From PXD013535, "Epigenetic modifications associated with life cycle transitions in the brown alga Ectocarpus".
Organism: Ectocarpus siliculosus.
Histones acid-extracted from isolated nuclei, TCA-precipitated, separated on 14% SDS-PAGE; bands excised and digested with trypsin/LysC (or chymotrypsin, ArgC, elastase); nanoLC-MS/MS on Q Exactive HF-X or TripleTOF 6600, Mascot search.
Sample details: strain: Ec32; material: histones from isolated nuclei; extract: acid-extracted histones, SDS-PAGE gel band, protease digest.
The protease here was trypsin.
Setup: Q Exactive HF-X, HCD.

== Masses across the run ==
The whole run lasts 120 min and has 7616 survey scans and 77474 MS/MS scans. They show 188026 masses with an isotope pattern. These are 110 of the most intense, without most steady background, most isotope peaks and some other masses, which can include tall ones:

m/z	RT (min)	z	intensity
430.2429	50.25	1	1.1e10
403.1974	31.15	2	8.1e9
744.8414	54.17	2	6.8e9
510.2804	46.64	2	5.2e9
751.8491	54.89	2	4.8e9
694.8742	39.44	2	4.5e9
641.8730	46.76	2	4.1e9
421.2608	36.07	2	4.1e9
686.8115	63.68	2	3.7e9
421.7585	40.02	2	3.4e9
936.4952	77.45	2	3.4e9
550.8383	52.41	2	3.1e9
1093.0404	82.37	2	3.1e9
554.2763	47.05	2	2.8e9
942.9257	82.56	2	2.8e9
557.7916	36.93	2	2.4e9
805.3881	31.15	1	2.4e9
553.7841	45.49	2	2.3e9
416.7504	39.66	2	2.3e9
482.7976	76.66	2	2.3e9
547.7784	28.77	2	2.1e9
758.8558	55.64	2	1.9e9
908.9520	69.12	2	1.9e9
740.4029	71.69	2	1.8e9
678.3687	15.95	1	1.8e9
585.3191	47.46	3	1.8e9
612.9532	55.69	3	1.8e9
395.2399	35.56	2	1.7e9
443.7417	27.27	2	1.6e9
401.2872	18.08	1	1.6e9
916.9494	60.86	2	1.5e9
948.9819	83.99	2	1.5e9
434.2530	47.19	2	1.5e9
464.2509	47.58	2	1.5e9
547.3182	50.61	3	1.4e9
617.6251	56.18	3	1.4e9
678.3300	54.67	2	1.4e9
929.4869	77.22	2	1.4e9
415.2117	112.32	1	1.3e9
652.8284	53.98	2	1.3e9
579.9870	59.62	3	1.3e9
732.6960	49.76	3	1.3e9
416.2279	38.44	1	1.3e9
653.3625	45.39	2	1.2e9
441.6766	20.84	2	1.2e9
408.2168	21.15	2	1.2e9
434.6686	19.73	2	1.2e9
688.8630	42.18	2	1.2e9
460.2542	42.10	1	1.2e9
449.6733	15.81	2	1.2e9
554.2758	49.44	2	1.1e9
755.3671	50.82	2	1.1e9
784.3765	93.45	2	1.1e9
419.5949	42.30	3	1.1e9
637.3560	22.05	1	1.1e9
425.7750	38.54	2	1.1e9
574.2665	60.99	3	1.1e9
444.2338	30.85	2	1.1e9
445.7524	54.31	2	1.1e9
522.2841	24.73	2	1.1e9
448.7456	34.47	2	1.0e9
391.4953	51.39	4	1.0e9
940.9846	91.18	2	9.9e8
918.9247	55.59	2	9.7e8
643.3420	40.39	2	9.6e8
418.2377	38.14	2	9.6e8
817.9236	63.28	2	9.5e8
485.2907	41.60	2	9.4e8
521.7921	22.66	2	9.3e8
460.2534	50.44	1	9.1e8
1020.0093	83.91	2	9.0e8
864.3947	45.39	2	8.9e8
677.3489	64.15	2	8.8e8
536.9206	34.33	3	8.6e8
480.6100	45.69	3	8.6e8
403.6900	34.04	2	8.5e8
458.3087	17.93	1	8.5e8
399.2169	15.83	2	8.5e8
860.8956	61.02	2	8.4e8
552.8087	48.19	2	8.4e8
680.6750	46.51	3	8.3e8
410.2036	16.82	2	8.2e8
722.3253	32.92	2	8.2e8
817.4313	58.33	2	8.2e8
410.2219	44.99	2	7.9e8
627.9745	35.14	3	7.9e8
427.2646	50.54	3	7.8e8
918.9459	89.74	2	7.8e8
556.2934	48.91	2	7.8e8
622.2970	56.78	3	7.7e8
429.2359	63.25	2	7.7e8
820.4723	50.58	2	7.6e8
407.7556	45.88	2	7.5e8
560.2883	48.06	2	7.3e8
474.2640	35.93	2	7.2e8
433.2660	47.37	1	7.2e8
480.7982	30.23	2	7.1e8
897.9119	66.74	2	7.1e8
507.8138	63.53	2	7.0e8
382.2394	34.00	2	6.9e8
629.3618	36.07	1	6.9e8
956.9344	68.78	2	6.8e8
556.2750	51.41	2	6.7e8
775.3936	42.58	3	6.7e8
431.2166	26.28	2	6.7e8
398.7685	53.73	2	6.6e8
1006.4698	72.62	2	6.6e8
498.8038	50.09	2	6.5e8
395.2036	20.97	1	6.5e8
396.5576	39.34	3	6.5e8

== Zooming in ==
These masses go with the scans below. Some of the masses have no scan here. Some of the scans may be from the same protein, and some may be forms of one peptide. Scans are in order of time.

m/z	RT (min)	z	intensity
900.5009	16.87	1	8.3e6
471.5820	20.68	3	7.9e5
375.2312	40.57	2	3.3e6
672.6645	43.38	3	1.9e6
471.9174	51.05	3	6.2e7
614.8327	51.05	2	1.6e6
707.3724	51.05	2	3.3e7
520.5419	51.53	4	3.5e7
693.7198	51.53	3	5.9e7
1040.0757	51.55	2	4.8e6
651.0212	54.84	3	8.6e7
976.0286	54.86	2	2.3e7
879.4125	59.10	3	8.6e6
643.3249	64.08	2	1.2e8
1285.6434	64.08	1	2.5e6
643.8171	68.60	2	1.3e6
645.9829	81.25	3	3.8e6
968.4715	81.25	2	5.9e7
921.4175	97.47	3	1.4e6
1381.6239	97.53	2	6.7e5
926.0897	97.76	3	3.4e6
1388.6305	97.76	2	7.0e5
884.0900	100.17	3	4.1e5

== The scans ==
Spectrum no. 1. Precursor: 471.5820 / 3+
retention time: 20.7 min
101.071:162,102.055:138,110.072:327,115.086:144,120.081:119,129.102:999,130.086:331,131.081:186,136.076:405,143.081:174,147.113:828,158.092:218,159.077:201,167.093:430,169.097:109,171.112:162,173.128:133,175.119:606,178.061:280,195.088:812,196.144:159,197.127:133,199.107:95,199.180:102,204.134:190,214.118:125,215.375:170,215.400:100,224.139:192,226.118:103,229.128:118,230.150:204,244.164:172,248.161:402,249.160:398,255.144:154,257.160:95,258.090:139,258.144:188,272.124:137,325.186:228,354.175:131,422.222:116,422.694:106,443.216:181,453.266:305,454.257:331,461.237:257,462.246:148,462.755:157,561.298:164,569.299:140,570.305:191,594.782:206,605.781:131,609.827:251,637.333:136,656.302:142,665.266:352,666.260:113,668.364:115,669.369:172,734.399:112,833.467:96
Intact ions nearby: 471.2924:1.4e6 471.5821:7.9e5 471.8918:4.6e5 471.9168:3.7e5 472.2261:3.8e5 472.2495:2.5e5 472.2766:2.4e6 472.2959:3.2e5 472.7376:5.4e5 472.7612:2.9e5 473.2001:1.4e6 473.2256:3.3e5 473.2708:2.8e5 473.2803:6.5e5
Interpreted peaks:
- 147.113: y1 +K
- 422.222: y4 +STS
- 734.399: y7 +VNV
- 833.467: y8 +V
- 561.298: y10++ +C[+57.0215]K
- 609.827: y11++ +P
- 195.088: b2 +GH
- 129.102: y1-H2O
- 130.086: y1-NH3
- 167.093: a2
- 110.072: H immonium
Match: GHPC[+57.0215]KVVNVSTSK (prob. 99%)
Protein: Translation initiation factor 5A C-terminal domain-containing protein (Esi_0000_0612, D8LBS0)

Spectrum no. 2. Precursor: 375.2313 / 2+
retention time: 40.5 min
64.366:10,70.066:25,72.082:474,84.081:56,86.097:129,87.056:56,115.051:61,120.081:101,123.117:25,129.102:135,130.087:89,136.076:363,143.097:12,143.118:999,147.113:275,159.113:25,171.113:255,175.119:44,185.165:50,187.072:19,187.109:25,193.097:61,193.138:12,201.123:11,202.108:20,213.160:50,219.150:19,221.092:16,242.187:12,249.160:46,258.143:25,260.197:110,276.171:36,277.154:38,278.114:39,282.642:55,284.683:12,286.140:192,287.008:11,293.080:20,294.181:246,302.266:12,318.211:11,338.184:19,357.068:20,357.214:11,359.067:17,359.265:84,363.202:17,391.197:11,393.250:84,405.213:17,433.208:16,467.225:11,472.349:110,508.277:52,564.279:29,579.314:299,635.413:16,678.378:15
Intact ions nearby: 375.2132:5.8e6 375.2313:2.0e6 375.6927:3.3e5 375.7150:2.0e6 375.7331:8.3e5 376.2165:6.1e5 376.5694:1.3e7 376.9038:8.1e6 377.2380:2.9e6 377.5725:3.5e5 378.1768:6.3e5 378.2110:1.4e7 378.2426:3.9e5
Interpreted peaks:
- 147.113: y1 +K
- 260.197: y2 +I
- 359.265: y3 +V
- 472.349: y4 +I
- 635.413: y5 +Y
- 318.211: y5++
- 115.051: b2 +GG
- 278.114: b3 +Y
- 391.197: b4 +I
- 129.102: y1-H2O
- 130.087: y1-NH3
- 242.187: y2-H2O
- 87.056: a2
- 363.202: a4
- 72.082: V immonium
- 84.081: K-NH3 immonium
- 86.097: L/I immonium
- 136.076: Y immonium
Match: GGYIVIK (prob. 99%)
Protein: Translation initiation factor 5A C-terminal domain-containing protein (Esi_0000_0612, D8LBS0)
Another precursor seems to contribute: AVADVFK (2+), giving b2 171.113, y2 294.181, y3 393.250, y4 508.277, y5 579.314, y6 678.378

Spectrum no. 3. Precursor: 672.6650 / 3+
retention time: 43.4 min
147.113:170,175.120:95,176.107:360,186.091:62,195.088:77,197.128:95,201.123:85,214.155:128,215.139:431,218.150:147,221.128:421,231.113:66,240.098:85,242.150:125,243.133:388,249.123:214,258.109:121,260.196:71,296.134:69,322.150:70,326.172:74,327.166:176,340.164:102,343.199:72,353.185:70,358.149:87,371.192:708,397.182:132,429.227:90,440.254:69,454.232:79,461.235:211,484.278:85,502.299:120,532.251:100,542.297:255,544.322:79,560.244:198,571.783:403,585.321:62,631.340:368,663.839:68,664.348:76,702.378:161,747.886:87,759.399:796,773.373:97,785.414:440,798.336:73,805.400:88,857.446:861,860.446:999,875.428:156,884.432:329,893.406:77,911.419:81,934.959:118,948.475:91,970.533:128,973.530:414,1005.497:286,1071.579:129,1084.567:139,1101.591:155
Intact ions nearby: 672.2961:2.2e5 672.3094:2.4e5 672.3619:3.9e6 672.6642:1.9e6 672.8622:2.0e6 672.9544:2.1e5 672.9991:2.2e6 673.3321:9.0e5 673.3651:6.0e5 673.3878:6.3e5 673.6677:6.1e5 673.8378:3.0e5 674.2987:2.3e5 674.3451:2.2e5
Interpreted peaks:
- 175.120: y1 +R
- 544.322: y5
- 857.446: y8 +PSE
- 429.227: y8++
- 970.533: y9 +I
- 1071.579: y10 +T
- 747.886: y15++
- 805.400: y16++ +D
- 884.432: y18++ +GT
- 934.959: y19++ +T
- 249.123: b2 +FT
- 875.428: y18-H2O++
- 231.113: b2-H2O
- 221.128: a2
- 240.098: internal EAG-H2O
- 258.109: internal EAG
- 296.134: internal ASH
- 397.182: internal ASHT
Match: FTGTDAGASHTIPSEAGQIR (prob. 90%)
Protein: Translation initiation factor 5A C-terminal domain-containing protein (Esi_0000_0612, D8LBS0)

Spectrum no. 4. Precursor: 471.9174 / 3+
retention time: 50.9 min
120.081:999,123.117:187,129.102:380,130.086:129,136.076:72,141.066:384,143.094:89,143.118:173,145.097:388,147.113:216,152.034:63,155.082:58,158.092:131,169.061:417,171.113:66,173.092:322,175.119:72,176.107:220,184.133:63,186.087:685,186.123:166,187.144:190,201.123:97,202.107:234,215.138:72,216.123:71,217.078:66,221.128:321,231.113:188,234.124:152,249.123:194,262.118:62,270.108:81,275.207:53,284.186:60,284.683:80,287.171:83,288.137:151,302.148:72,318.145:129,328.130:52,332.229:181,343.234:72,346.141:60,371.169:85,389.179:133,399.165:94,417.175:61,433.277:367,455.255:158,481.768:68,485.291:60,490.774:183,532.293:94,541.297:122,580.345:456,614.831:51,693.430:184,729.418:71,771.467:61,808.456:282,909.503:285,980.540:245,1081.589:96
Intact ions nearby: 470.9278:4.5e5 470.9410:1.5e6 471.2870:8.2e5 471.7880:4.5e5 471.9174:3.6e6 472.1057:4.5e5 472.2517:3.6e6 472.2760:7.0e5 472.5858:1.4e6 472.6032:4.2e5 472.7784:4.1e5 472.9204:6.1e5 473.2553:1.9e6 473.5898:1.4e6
Interpreted peaks:
- 147.113: y1 +K
- 275.207: y2 +K
- 332.229: y3 +G
- 433.277: y4 +T
- 580.345: y5 +F
- 693.430: y6 +I
- 808.456: y7 +D
- 909.503: y8 +T
- 455.255: y8++
- 980.540: y9 +A
- 490.774: y9++
- 1081.589: y10 +T
- 541.297: y10++
- 614.831: y11++ +F
- 186.087: b2 +AN
- 129.102: y1-H2O
- 130.086: y1-NH3
- 481.768: y9-H2O++
- 532.293: y10-H2O++
- 169.061: b2-NH3
- 417.175: b4-NH3
- 158.092: a2
- 145.097: internal TA-CO
- 155.082: internal TA-H2O
- 173.092: internal TA
- 186.123: internal GK
- 221.128: internal FT-CO
- 231.113: internal FT-H2O
- 234.124: internal NF-CO
- 249.123: internal FT
- 262.118: internal NF
- 287.171: internal TGK
- 120.081: F immonium
Match: ANFTATDIFTGKK (prob. 99%)
Protein: Translation initiation factor 5A C-terminal domain-containing protein (Esi_0000_0612, D8LBS0)

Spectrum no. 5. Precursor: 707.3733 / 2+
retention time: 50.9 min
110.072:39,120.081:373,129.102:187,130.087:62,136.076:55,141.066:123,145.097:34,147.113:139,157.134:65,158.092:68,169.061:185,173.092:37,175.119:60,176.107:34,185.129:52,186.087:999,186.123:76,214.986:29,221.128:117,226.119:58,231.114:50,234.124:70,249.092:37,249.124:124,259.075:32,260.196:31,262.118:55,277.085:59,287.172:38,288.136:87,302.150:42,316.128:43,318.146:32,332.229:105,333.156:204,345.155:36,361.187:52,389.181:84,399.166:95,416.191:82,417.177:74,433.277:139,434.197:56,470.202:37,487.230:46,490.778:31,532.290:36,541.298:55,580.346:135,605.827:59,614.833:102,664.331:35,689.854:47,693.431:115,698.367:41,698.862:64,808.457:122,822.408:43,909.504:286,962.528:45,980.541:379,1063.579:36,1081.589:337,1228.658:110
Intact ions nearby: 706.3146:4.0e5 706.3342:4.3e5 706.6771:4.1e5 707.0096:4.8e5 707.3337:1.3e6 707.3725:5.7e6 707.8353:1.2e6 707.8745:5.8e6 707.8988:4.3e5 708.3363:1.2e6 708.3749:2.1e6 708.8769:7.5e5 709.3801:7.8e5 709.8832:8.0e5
Same neutral mass as scan 4, at another charge and at about the same time. Shared peaks include scan 4's y6, y7, y8, y9, y9++, y10, y10++ and y11++.
Interpreted peaks:
- 147.113: y1 +K
- 332.229: y3 +GK
- 433.277: y4 +T
- 580.346: y5 +F
- 693.431: y6 +I
- 808.457: y7 +D
- 909.504: y8 +T
- 980.541: y9 +A
- 490.778: y9++
- 1081.589: y10 +T
- 541.298: y10++
- 1228.658: y11 +F
- 614.833: y11++
- 186.087: b2 +AN
- 333.156: b3 +F
- 129.102: y1-H2O
- 130.087: y1-NH3
- 962.528: y9-H2O
- 1063.579: y10-H2O
- 532.290: y10-H2O++
- 605.827: y11-H2O++
- 169.061: b2-NH3
- 316.128: b3-NH3
- 416.191: b4-H2O
- 417.177: b4-NH3
- 487.230: b5-H2O
- 158.092: a2
- 698.367: parent-H2O++
- 698.862: parent-NH3++
- 145.097: internal TA-CO
- 173.092: internal TA
- 186.123: internal GK
- 221.128: internal FT-CO
- 231.114: internal FT-H2O
- 234.124: internal NF-CO
- 249.124: internal FT
- 262.118: internal NF
- 287.172: internal TGK
- 120.081: F immonium
Match: ANFTATDIFTGKK (prob. 99%)
Protein: Translation initiation factor 5A C-terminal domain-containing protein (Esi_0000_0612, D8LBS0)

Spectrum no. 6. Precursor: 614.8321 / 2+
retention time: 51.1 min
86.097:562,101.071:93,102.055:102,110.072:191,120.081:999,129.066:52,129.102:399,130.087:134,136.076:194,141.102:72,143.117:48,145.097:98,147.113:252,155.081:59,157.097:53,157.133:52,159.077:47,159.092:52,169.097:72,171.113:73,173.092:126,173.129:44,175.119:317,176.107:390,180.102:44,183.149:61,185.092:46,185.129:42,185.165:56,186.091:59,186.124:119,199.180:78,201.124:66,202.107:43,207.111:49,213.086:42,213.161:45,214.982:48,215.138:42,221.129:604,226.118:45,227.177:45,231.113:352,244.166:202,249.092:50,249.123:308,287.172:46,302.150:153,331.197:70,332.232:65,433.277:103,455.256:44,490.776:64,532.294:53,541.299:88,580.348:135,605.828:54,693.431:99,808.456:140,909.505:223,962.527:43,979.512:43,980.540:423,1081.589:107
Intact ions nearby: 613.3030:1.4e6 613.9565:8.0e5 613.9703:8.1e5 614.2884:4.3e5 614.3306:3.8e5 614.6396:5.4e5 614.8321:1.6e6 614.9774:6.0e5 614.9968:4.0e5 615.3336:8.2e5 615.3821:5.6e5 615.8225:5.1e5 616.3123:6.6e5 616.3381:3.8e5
Against scan 4, the neutral mass is about 185.08 Da lighter. The two peak together, so the shorter may have broken off the longer in the ion source. Recurring here: that scan's y6, y7, y8, y8++, y9, y9++, y10 and y10++.
Interpreted peaks:
- 147.113: y1 +K
- 332.232: y3 +GK
- 433.277: y4 +T
- 580.348: y5 +F
- 693.431: y6 +I
- 808.456: y7 +D
- 909.505: y8 +T
- 455.256: y8++
- 980.540: y9 +A
- 490.776: y9++
- 1081.589: y10 +T
- 541.299: y10++
- 249.123: b2 +FT
- 129.102: y1-H2O
- 130.087: y1-NH3
- 962.527: y9-H2O
- 532.294: y10-H2O++
- 231.113: b2-H2O
- 302.150: b3-H2O
- 221.129: a2
- 605.828: parent-H2O++
- 145.097: internal TA-CO
- 155.081: internal TA-H2O
- 159.077: internal TG
- 173.092: internal TA
- 186.124: internal GK
- 287.172: internal TGK
- 86.097: L/I immonium
- 120.081: F immonium
Match: FTATDIFTGKK (prob. 99%)
Protein: Translation initiation factor 5A C-terminal domain-containing protein (Esi_0000_0612, D8LBS0)

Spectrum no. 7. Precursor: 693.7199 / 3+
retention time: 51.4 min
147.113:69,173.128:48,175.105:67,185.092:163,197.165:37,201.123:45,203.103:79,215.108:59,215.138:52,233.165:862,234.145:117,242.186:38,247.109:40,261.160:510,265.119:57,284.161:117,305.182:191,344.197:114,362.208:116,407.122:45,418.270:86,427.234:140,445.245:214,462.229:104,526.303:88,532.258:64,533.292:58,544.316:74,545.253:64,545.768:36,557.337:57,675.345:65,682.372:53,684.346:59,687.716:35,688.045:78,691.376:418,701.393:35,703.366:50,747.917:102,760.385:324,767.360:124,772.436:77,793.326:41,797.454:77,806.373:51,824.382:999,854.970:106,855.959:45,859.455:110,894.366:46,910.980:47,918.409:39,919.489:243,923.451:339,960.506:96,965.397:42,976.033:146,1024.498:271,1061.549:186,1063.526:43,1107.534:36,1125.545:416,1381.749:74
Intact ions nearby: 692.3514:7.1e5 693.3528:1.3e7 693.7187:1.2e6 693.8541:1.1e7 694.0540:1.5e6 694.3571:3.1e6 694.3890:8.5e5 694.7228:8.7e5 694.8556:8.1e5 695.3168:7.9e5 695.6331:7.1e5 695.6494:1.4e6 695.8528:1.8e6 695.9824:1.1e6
Interpreted peaks: none
Match: no peptide assigned

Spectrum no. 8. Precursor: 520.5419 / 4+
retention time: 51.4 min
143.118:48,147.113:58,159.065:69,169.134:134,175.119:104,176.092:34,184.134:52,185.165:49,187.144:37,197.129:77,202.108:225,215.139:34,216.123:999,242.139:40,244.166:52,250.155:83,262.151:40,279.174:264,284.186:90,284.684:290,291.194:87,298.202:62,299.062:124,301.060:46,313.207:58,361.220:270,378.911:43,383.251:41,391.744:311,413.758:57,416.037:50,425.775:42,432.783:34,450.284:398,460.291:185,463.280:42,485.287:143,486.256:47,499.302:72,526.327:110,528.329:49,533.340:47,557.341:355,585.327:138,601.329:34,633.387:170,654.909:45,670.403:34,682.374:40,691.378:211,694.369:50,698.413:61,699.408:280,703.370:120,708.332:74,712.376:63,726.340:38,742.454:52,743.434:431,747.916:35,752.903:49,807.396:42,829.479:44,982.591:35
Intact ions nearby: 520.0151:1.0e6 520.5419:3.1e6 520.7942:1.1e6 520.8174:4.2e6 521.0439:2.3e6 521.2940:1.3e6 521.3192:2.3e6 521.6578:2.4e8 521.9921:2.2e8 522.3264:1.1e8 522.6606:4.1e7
Interpreted peaks: none
Match: no peptide assigned

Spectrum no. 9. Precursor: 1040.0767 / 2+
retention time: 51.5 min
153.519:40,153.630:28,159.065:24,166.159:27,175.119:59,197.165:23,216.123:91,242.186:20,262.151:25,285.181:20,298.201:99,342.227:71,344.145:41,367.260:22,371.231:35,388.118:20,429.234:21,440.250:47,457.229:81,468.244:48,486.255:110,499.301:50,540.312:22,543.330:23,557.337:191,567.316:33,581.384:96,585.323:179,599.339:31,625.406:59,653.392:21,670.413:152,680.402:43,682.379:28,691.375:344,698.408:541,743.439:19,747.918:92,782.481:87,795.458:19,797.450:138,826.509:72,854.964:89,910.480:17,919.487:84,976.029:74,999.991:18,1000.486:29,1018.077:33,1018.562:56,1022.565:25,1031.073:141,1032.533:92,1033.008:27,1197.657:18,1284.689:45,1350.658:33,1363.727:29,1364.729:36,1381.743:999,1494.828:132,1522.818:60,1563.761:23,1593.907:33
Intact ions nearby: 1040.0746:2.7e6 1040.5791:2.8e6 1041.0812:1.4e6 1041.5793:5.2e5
Interpreted peaks: none
Match: no confident match

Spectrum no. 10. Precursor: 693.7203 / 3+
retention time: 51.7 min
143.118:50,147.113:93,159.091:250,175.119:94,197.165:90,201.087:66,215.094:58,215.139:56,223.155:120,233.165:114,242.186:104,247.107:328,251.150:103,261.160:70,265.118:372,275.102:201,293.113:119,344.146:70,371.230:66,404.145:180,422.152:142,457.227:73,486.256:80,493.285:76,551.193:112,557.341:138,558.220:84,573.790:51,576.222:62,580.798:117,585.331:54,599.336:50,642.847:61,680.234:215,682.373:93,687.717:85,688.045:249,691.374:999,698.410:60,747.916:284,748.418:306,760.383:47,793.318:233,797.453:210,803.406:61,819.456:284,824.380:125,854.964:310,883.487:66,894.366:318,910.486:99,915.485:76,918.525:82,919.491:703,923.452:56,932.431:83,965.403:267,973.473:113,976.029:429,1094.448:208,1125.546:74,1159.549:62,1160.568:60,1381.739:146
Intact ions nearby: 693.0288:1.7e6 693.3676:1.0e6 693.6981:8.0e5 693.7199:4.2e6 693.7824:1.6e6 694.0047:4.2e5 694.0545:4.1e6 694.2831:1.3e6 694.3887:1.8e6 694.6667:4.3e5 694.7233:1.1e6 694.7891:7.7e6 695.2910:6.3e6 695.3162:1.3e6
Interpreted peaks: none
Match: none found

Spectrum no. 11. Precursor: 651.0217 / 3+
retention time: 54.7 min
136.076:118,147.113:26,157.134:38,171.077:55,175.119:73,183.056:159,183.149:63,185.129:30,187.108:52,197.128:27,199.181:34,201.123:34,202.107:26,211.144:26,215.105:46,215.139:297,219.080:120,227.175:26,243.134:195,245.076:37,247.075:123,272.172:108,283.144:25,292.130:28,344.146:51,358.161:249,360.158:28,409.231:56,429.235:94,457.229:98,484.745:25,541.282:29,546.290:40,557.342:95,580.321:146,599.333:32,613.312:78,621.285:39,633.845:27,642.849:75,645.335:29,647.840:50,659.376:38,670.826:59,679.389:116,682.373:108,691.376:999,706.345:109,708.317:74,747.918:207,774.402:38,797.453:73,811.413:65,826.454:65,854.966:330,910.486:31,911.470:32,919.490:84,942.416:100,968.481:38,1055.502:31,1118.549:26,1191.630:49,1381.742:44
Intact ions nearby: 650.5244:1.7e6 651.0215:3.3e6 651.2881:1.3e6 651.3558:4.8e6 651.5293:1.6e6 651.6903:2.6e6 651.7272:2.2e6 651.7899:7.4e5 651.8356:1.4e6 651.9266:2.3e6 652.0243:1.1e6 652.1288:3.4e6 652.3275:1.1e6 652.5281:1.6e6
Interpreted peaks: none
Match: none found

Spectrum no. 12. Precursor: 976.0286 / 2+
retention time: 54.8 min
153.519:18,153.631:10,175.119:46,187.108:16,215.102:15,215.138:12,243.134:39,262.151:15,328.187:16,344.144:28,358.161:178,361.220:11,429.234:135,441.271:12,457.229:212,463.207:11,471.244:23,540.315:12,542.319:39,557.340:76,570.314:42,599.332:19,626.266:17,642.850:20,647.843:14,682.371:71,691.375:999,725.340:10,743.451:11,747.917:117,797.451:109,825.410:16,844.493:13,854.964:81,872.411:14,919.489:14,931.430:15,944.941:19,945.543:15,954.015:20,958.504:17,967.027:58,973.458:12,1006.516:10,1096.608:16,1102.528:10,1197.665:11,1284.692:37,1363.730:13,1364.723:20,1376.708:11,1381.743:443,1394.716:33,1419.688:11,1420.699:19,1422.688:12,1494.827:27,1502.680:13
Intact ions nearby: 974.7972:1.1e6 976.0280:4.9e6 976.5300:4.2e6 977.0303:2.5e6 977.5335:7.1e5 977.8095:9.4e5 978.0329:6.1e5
Interpreted peaks: none
Match: not identified

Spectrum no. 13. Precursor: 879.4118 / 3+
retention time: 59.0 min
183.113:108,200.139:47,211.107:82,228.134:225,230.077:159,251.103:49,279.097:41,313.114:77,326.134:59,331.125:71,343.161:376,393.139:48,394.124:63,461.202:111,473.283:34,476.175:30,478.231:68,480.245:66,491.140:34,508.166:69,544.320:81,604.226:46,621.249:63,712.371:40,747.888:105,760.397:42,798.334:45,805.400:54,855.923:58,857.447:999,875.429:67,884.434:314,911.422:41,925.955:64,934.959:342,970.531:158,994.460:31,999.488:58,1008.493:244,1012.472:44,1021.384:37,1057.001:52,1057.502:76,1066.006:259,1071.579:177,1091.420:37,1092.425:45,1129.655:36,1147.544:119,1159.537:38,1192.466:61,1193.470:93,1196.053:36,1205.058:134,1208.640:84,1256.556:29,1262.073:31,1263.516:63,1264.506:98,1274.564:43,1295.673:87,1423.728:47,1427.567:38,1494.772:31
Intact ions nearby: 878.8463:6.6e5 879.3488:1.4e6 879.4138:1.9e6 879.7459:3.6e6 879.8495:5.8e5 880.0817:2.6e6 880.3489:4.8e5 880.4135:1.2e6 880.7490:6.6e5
Against scan 3, the neutral mass is about 620.24 Da heavier. Shared peaks include that scan's y5, y8, y9, y10, y15++, y16++, y18++ and y19++.
Interpreted peaks:
- 473.283: y4
- 544.320: y5 +A
- 760.397: y7 +SE
- 857.447: y8 +P
- 970.531: y9 +I
- 1071.579: y10 +T
- 1208.640: y11 +H
- 1295.673: y12 +S
- 1423.728: y14 +GA
- 712.371: y14++
- 1494.772: y15 +A
- 747.888: y15++
- 805.400: y16++ +D
- 855.923: y17++ +T
- 884.434: y18++ +G
- 934.959: y19++ +T
- 1008.493: y20++ +F
- 1066.006: y21++ +D
- 1147.544: y22++ +Y
- 1205.058: y23++ +D
- 1262.073: y24++ +N
- 228.134: b2 +LN
- 343.161: b3 +D
- 621.249: b5 +YD
- 875.429: y18-H2O++
- 925.955: y19-H2O++
- 999.488: y20-H2O++
- 1057.001: y21-H2O++
- 1057.502: y21-NH3++
- 1196.053: y23-H2O++
- 211.107: b2-NH3
- 326.134: b3-NH3
- 604.226: b5-NH3
- 200.139: a2
- 230.077: internal ND
- 251.103: internal DY-CO
- 279.097: internal DY
- 393.139: internal NDY
- 394.124: internal DYD
- 508.166: internal NDYD
Match: LNDYDFTGTDAGASHTIPSEAGQIR (prob. 99%)
Protein: Translation initiation factor 5A C-terminal domain-containing protein (Esi_0000_0612, D8LBS0)

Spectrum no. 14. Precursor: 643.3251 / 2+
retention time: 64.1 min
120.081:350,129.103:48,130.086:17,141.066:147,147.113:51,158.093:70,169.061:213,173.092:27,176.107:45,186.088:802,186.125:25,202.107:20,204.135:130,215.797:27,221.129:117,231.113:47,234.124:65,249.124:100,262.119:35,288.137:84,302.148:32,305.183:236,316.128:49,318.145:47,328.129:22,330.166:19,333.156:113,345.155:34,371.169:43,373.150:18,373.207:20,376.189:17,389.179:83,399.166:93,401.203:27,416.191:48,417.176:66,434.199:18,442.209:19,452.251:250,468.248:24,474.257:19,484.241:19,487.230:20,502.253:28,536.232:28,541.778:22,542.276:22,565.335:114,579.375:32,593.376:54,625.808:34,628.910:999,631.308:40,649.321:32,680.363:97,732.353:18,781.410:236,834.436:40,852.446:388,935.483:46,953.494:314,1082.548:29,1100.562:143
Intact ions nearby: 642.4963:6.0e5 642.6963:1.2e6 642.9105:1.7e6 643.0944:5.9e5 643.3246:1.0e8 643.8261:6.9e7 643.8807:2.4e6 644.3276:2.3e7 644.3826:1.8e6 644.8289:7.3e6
Relative to scan 4, the neutral mass is about 128.09 Da lighter. Recurring here: that scan's b2 and y1. Shifted by that mass: scan 4's y3 to 204.135 (y2 here), y4 to 305.183 (y3 here), y5 to 452.251 (y4 here), y6 to 565.335 (y5 here), y7 to 680.363 (y6 here).
Interpreted peaks:
- 147.113: y1 +K
- 204.135: y2 +G
- 305.183: y3 +T
- 452.251: y4 +F
- 565.335: y5 +I
- 680.363: y6 +D
- 781.410: y7 +T
- 852.446: y8 +A
- 953.494: y9 +T
- 1100.562: y10 +F
- 186.088: b2 +AN
- 333.156: b3 +F
- 129.103: y1-H2O
- 130.086: y1-NH3
- 186.125: y2-H2O
- 834.436: y8-H2O
- 935.483: y9-H2O
- 468.248: y9-H2O++
- 1082.548: y10-H2O
- 541.778: y10-H2O++
- 542.276: y10-NH3++
- 169.061: b2-NH3
- 316.128: b3-NH3
- 416.191: b4-H2O
- 417.176: b4-NH3
- 487.230: b5-H2O
- 158.093: a2
- 173.092: internal TA
- 221.129: internal FT-CO
- 231.113: internal FT-H2O
- 234.124: internal NF-CO
- 249.124: internal FT
- 262.119: internal NF
- 330.166: internal TDI
- 376.189: internal DIF
- 401.203: internal ATDI
- 120.081: F immonium
Match: ANFTATDIFTGK (prob. 99%)
Protein: Translation initiation factor 5A C-terminal domain-containing protein (Esi_0000_0612, D8LBS0)

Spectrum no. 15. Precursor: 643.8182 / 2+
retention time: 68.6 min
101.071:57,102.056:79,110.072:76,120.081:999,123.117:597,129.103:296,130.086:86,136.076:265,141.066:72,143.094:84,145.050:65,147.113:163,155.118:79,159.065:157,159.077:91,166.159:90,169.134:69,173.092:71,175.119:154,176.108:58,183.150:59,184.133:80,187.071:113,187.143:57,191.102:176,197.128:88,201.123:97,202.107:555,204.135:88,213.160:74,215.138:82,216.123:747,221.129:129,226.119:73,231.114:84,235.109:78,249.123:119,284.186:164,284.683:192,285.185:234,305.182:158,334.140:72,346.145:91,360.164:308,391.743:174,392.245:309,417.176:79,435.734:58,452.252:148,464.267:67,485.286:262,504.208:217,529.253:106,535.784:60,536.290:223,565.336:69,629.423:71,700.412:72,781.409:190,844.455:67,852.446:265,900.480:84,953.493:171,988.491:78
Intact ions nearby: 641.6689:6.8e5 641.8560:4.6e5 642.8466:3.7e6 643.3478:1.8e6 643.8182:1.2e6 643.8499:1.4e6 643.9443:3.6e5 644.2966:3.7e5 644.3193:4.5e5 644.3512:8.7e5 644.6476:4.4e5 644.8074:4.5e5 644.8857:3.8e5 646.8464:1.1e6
Compared with scan 14, this peptide measures about 0.99 Da heavier. The peaks in common include that scan's y1, y2, y3, y4, y5, y7, y8 and y9. Shifted by that mass: scan 14's b2 to 187.071, b3 to 334.140.
Interpreted peaks:
- 147.113: y1 +K
- 204.135: y2 +G
- 305.182: y3 +T
- 452.252: y4 +F
- 565.336: y5 +I
- 781.409: y7 +TD
- 852.446: y8 +A
- 953.493: y9 +T
- 187.071: b2 +AN[+0.9840]
- 334.140: b3 +F
- 129.103: y1-H2O
- 130.086: y1-NH3
- 417.176: b4-H2O
- 159.077: a2
- 120.081: F immonium
Match: AN[+0.9840]FTATDIFTGK (prob. 98%)
Protein: Translation initiation factor 5A C-terminal domain-containing protein (Esi_0000_0612, D8LBS0)

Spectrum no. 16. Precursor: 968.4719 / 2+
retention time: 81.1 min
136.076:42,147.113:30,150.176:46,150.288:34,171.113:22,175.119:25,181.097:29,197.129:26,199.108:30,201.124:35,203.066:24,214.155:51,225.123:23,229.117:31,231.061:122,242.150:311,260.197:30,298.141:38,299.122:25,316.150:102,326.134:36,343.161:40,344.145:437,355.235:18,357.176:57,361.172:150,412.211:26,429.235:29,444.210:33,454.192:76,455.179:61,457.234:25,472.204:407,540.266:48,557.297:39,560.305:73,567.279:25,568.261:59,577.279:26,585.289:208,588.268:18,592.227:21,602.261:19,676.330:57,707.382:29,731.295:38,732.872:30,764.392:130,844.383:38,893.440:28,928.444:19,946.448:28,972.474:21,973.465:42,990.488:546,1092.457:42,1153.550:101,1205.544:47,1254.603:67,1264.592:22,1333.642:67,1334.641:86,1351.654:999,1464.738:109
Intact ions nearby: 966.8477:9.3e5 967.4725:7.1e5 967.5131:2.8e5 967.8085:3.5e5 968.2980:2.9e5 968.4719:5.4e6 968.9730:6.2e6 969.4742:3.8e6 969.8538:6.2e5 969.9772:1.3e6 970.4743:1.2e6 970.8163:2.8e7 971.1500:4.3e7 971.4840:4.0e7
Interpreted peaks:
- 147.113: y1 +K
- 260.197: y2 +I
- 560.305: y5 +GNE
- 764.392: y7 +GF
- 893.440: y8 +E
- 990.488: y9 +P
- 1153.550: y10 +Y
- 577.279: y10++
- 1254.603: y11 +T
- 1351.654: y12 +P
- 676.330: y12++
- 1464.738: y13 +L
- 732.872: y13++
- 231.061: b2 +DD
- 344.145: b3 +L
- 472.204: b4 +Q
- 585.289: b5 +L
- 946.448: b8 +PTY
- 972.474: y9-H2O
- 973.465: y9-NH3
- 1333.642: y12-H2O
- 326.134: b3-H2O
- 454.192: b4-H2O
- 455.179: b4-NH3
- 567.279: b5-H2O
- 568.261: b5-NH3
- 928.444: b8-H2O
- 203.066: a2
- 316.150: a3
- 444.210: a4
- 557.297: a5
- 171.113: internal PT-CO
- 181.097: internal PT-H2O
- 199.108: internal PT
- 201.124: internal DL-CO
- 214.155: internal LQ-CO
- 229.117: internal DL
- 242.150: internal LQ
- 355.235: internal LQL
- 357.176: internal DLQ
- 588.268: internal PTYPE
- 602.261: internal PEGFGN
- 136.076: Y immonium
- 1334.641: y12-H2O 13C
Match: DDLQLPTYPEGFGNEIK (prob. 99%)
Protein: Translation initiation factor 5A C-terminal domain-containing protein (Esi_0000_0612, D8LBS0)

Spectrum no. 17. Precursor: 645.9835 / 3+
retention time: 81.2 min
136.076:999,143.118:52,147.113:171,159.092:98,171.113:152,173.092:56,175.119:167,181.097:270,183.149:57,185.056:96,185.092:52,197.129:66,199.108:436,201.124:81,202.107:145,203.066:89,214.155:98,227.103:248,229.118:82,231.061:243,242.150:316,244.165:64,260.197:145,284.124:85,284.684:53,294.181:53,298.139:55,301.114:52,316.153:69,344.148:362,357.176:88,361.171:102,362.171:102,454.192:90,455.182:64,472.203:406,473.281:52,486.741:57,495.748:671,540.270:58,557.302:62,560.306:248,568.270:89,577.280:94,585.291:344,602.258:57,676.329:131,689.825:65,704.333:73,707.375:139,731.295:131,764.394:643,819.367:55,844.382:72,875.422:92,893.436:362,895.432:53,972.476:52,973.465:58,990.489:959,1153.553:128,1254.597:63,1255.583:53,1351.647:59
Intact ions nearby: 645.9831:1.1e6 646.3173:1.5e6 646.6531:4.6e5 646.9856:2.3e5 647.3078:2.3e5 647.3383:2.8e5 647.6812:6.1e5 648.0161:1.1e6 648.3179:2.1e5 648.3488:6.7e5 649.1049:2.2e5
Same neutral mass as scan 16, in a different charge state and at about the same time. The peaks in common include scan 16's y7, y8, y9, y10, y10++, y11, y12 and y12++.
Interpreted peaks:
- 147.113: y1 +K
- 260.197: y2 +I
- 560.306: y5 +GNE
- 707.375: y6 +F
- 764.394: y7 +G
- 893.436: y8 +E
- 990.489: y9 +P
- 495.748: y9++
- 1153.553: y10 +Y
- 577.280: y10++
- 1254.597: y11 +T
- 1351.647: y12 +P
- 676.329: y12++
- 231.061: b2 +DD
- 344.148: b3 +L
- 472.203: b4 +Q
- 585.291: b5 +L
- 875.422: y8-H2O
- 972.476: y9-H2O
- 973.465: y9-NH3
- 486.741: y9-H2O++
- 454.192: b4-H2O
- 455.182: b4-NH3
- 203.066: a2
- 316.153: a3
- 171.113: internal PT-CO
- 181.097: internal PT-H2O
- 199.108: internal PT
- 201.124: internal DL-CO
- 214.155: internal LQ-CO
- 227.103: internal PE
- 229.118: internal DL
- 242.150: internal LQ
- 284.124: internal PEG
- 301.114: internal GNE
- 357.176: internal DLQ
- 362.171: internal PTY
- 602.258: internal PEGFGN
- 136.076: Y immonium
Match: DDLQLPTYPEGFGNEIK (prob. 99%)
Protein: Translation initiation factor 5A C-terminal domain-containing protein (Esi_0000_0612, D8LBS0)

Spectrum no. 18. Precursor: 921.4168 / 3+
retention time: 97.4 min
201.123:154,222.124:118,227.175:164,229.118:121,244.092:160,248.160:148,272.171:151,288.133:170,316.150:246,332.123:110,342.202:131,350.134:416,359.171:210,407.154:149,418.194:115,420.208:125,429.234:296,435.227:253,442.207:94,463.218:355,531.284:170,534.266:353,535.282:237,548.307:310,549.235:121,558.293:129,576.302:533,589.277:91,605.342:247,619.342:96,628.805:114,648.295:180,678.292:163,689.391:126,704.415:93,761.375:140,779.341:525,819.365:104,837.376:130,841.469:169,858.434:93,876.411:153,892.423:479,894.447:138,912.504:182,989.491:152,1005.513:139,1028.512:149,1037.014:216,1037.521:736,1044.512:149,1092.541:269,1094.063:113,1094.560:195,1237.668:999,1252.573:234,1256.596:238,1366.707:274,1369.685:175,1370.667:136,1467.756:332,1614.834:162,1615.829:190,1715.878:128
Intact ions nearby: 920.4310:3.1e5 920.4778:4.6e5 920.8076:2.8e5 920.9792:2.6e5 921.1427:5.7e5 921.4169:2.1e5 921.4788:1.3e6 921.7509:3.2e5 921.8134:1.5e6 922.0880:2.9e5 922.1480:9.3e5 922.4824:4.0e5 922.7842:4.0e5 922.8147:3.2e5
Interpreted peaks:
- 248.160: y2 +TK
- 420.208: y4 +GD
- 678.292: y6 +EE
- 779.341: y7 +T
- 892.423: y8 +L
- 1005.513: y9 +L
- 1092.541: y10 +S
- 1252.573: y11 +C[+57.0215]
- 244.092: b2 +NE
- 407.154: b3 +Y
- 648.295: b5 +QL
- 761.375: b6 +L
- 876.411: b7 +D
- 989.491: b8 +I
- 316.150: internal DIS
- 342.202: internal LLD
- 429.234: internal LDIS
Match: NEYQLLDISDDGFC[+57.0215]SLLTEEGDTK (prob. 99%)
Protein: Translation initiation factor 5A C-terminal domain-containing protein (Esi_0000_0612, D8LBS0)

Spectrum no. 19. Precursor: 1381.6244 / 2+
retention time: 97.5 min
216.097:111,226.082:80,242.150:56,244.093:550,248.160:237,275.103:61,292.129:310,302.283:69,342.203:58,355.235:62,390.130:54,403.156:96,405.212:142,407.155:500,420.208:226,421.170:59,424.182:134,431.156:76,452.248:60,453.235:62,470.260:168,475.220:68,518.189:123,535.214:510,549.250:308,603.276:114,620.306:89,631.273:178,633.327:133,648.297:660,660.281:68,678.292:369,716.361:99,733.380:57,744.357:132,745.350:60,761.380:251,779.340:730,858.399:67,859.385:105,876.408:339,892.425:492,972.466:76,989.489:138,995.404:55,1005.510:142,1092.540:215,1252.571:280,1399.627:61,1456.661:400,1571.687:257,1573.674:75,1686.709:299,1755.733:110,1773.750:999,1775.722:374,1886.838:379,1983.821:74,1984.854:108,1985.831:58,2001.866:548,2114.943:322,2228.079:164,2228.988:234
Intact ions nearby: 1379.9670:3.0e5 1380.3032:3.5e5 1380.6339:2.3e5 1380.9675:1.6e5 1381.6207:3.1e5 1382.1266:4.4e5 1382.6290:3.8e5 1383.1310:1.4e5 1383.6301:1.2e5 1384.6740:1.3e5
The same neutral mass as scan 18, at another charge and at about the same time. The peaks in common include that scan's y2, y4, y6, y7, y8, y9, y10 and y11.
Interpreted peaks:
- 248.160: y2 +TK
- 420.208: y4 +GD
- 549.250: y5 +E
- 678.292: y6 +E
- 779.340: y7 +T
- 892.425: y8 +L
- 1005.510: y9 +L
- 1092.540: y10 +S
- 1252.571: y11 +C[+57.0215]
- 1399.627: y12 +F
- 1456.661: y13 +G
- 1571.687: y14 +D
- 1686.709: y15 +D
- 1773.750: y16 +S
- 1886.838: y17 +I
- 2001.866: y18 +D
- 2114.943: y19 +L
- 244.093: b2 +NE
- 407.155: b3 +Y
- 535.214: b4 +Q
- 648.297: b5 +L
- 761.380: b6 +L
- 876.408: b7 +D
- 989.489: b8 +I
- 660.281: y6-H2O
- 1755.733: y16-H2O
- 226.082: b2-H2O
- 390.130: b3-NH3
- 518.189: b4-NH3
- 631.273: b5-NH3
- 744.357: b6-NH3
- 858.399: b7-H2O
- 859.385: b7-NH3
- 972.466: b8-NH3
- 216.097: a2
- 620.306: a5
- 242.150: internal QL
- 292.129: internal YQ
- 342.203: internal LLD
- 355.235: internal QLL
- 405.212: internal YQL
- 421.170: internal EYQ
- 470.260: internal QLLD
Match: NEYQLLDISDDGFC[+57.0215]SLLTEEGDTK (prob. 99%)
Protein: Translation initiation factor 5A C-terminal domain-containing protein (Esi_0000_0612, D8LBS0)

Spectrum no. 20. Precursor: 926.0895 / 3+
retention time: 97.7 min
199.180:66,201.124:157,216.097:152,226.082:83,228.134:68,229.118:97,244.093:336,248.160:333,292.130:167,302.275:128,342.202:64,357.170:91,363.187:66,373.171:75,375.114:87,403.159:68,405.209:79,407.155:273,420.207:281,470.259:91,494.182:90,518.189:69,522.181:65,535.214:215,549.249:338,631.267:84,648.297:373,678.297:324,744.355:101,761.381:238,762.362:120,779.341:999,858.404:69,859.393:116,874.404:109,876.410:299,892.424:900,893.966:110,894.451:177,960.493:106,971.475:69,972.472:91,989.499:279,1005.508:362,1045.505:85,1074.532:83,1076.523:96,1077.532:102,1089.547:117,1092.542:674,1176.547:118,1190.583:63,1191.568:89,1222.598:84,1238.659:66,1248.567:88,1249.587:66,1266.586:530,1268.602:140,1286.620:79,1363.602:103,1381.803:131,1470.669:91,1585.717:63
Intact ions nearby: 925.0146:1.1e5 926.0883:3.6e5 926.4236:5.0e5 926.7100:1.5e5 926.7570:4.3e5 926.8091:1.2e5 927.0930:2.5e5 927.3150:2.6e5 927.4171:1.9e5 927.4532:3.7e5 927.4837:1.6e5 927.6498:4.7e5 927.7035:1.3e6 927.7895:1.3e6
Relative to scan 19, this peptide measures about 14.01 Da heavier. Shared peaks include scan 19's y2, y4, y5, y6, y7, y8, y9 and y10. Moved by the same mass: scan 19's y11 to 1266.586, y13 to 1470.669.
Interpreted peaks:
- 248.160: y2 +TK
- 363.187: y3 +D
- 420.207: y4 +G
- 549.249: y5 +E
- 678.297: y6 +E
- 779.341: y7 +T
- 892.424: y8 +L
- 1005.508: y9 +L
- 1092.542: y10 +S
- 1266.586: y11 +C[+71.0371]
- 1470.669: y13 +GF
- 244.093: b2 +NE
- 407.155: b3 +Y
- 535.214: b4 +Q
- 648.297: b5 +L
- 761.381: b6 +L
- 876.410: b7 +D
- 989.499: b8 +I
- 1076.523: b9 +S
- 1363.602: b12 +DDG
- 1074.532: y10-H2O
- 1248.567: y11-H2O
- 1176.547: y21-H2O++
- 226.082: b2-H2O
- 518.189: b4-NH3
- 631.267: b5-NH3
- 744.355: b6-NH3
- 858.404: b7-H2O
- 971.475: b8-H2O
- 972.472: b8-NH3
- 216.097: a2
- 201.124: internal IS
- 229.118: internal LD
- 292.130: internal YQ
- 342.202: internal LLD
- 375.114: internal SDDG
- 405.209: internal YQL
- 470.259: internal QLLD
- 1077.532: b9 13C
Match: NEYQLLDISDDGFC[+71.0371]SLLTEEGDTK (prob. 90%)
Protein: Translation initiation factor 5A C-terminal domain-containing protein (Esi_0000_0612, D8LBS0)

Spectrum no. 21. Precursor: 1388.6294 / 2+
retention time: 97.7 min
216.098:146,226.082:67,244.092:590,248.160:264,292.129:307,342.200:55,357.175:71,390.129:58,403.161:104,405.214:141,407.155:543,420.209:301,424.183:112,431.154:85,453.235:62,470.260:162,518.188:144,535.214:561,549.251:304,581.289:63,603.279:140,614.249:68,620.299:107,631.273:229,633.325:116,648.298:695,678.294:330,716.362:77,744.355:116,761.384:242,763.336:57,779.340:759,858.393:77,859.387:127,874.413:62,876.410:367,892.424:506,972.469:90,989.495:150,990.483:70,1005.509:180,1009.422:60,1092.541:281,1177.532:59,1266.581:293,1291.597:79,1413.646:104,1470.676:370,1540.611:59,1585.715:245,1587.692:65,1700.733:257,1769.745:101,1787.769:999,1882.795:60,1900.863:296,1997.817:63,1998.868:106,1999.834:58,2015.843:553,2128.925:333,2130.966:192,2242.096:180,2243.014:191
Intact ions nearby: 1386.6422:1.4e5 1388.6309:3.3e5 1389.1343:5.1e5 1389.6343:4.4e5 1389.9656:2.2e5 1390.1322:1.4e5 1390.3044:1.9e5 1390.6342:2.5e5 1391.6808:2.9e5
The same neutral mass as scan 20, in a different charge state and at about the same time. Recurring here: that scan's y5, y6, y7, y8, y9, y10, y11 and y13.
Interpreted peaks:
- 248.160: y2 +TK
- 420.209: y4 +GD
- 549.251: y5 +E
- 678.294: y6 +E
- 779.340: y7 +T
- 892.424: y8 +L
- 1005.509: y9 +L
- 1092.541: y10 +S
- 1266.581: y11 +C[+71.0371]
- 1413.646: y12 +F
- 1470.676: y13 +G
- 1585.715: y14 +D
- 1700.733: y15 +D
- 1787.769: y16 +S
- 1900.863: y17 +I
- 244.092: b2 +NE
- 407.155: b3 +Y
- 535.214: b4 +Q
- 648.298: b5 +L
- 761.384: b6 +L
- 876.410: b7 +D
- 989.495: b8 +I
- 874.413: y8-H2O
- 1769.745: y16-H2O
- 226.082: b2-H2O
- 390.129: b3-NH3
- 518.188: b4-NH3
- 631.273: b5-NH3
- 744.355: b6-NH3
- 858.393: b7-H2O
- 859.387: b7-NH3
- 972.469: b8-NH3
- 216.098: a2
- 620.299: a5
- 292.129: internal YQ
- 342.200: internal LLD
- 405.214: internal YQL
- 470.260: internal QLLD
Match: NEYQLLDISDDGFC[+71.0371]SLLTEEGDTK (prob. 90%)
Protein: Translation initiation factor 5A C-terminal domain-containing protein (Esi_0000_0612, D8LBS0)

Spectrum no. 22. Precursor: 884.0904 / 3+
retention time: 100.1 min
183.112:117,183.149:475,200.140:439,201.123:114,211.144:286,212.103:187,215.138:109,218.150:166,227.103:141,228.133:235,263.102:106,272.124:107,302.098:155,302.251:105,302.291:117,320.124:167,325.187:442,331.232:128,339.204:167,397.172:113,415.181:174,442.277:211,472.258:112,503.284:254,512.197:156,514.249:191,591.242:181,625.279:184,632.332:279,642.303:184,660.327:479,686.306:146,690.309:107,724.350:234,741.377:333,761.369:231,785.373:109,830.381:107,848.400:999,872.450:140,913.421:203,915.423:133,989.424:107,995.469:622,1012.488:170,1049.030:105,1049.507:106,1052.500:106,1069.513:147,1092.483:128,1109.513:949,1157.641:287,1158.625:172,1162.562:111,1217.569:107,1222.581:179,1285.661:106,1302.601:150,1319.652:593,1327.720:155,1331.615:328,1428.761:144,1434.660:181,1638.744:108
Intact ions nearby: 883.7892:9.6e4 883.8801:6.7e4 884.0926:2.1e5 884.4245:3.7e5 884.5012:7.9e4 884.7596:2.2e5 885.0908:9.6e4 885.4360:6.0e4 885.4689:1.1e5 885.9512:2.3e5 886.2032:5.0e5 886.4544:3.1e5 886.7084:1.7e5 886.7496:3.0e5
Interpreted peaks: none
Match: unidentified

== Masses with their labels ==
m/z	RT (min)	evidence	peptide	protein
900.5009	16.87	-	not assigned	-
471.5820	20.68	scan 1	GHPC[+57.0215]KVVNVSTSK	Translation initiation factor 5A C-terminal domain-containing protein (D8LBS0)
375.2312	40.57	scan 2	GGYIVIK	Translation initiation factor 5A C-terminal domain-containing protein (D8LBS0)
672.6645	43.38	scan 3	FTGTDAGASHTIPSEAGQIR	Translation initiation factor 5A C-terminal domain-containing protein (D8LBS0)
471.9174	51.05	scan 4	ANFTATDIFTGKK	Translation initiation factor 5A C-terminal domain-containing protein (D8LBS0)
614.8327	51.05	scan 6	FTATDIFTGKK	Translation initiation factor 5A C-terminal domain-containing protein (D8LBS0)
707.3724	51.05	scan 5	ANFTATDIFTGKK	Translation initiation factor 5A C-terminal domain-containing protein (D8LBS0)
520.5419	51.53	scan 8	not assigned	-
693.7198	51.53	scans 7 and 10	not assigned	-
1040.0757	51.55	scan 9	not assigned	-
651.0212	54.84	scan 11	not assigned	-
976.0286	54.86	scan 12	not assigned	-
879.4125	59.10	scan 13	LNDYDFTGTDAGASHTIPSEAGQIR	Translation initiation factor 5A C-terminal domain-containing protein (D8LBS0)
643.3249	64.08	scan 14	ANFTATDIFTGK	Translation initiation factor 5A C-terminal domain-containing protein (D8LBS0)
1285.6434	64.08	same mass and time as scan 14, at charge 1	ANFTATDIFTGK	Translation initiation factor 5A C-terminal domain-containing protein (D8LBS0)
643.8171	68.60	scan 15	AN[+0.9840]FTATDIFTGK	Translation initiation factor 5A C-terminal domain-containing protein (D8LBS0)
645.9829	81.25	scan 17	DDLQLPTYPEGFGNEIK	Translation initiation factor 5A C-terminal domain-containing protein (D8LBS0)
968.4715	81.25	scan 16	DDLQLPTYPEGFGNEIK	Translation initiation factor 5A C-terminal domain-containing protein (D8LBS0)
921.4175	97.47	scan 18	NEYQLLDISDDGFC[+57.0215]SLLTEEGDTK	Translation initiation factor 5A C-terminal domain-containing protein (D8LBS0)
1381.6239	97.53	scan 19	NEYQLLDISDDGFC[+57.0215]SLLTEEGDTK	Translation initiation factor 5A C-terminal domain-containing protein (D8LBS0)
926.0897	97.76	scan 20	NEYQLLDISDDGFC[+71.0371]SLLTEEGDTK	Translation initiation factor 5A C-terminal domain-containing protein (D8LBS0)
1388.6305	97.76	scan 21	NEYQLLDISDDGFC[+71.0371]SLLTEEGDTK	Translation initiation factor 5A C-terminal domain-containing protein (D8LBS0)
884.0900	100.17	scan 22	not assigned	-

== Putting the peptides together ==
- Scans 1, 2, 3, 4, 5, 6, 13, 14, 15, 16, 17, 18, 19, 20 and 21: 9 peptides of Translation initiation factor 5A C-terminal domain-containing protein (Esi_0000_0612, D8LBS0). These scans cover residues 45-69, 71-90, 99-111 and 130-170 of its 200 residues.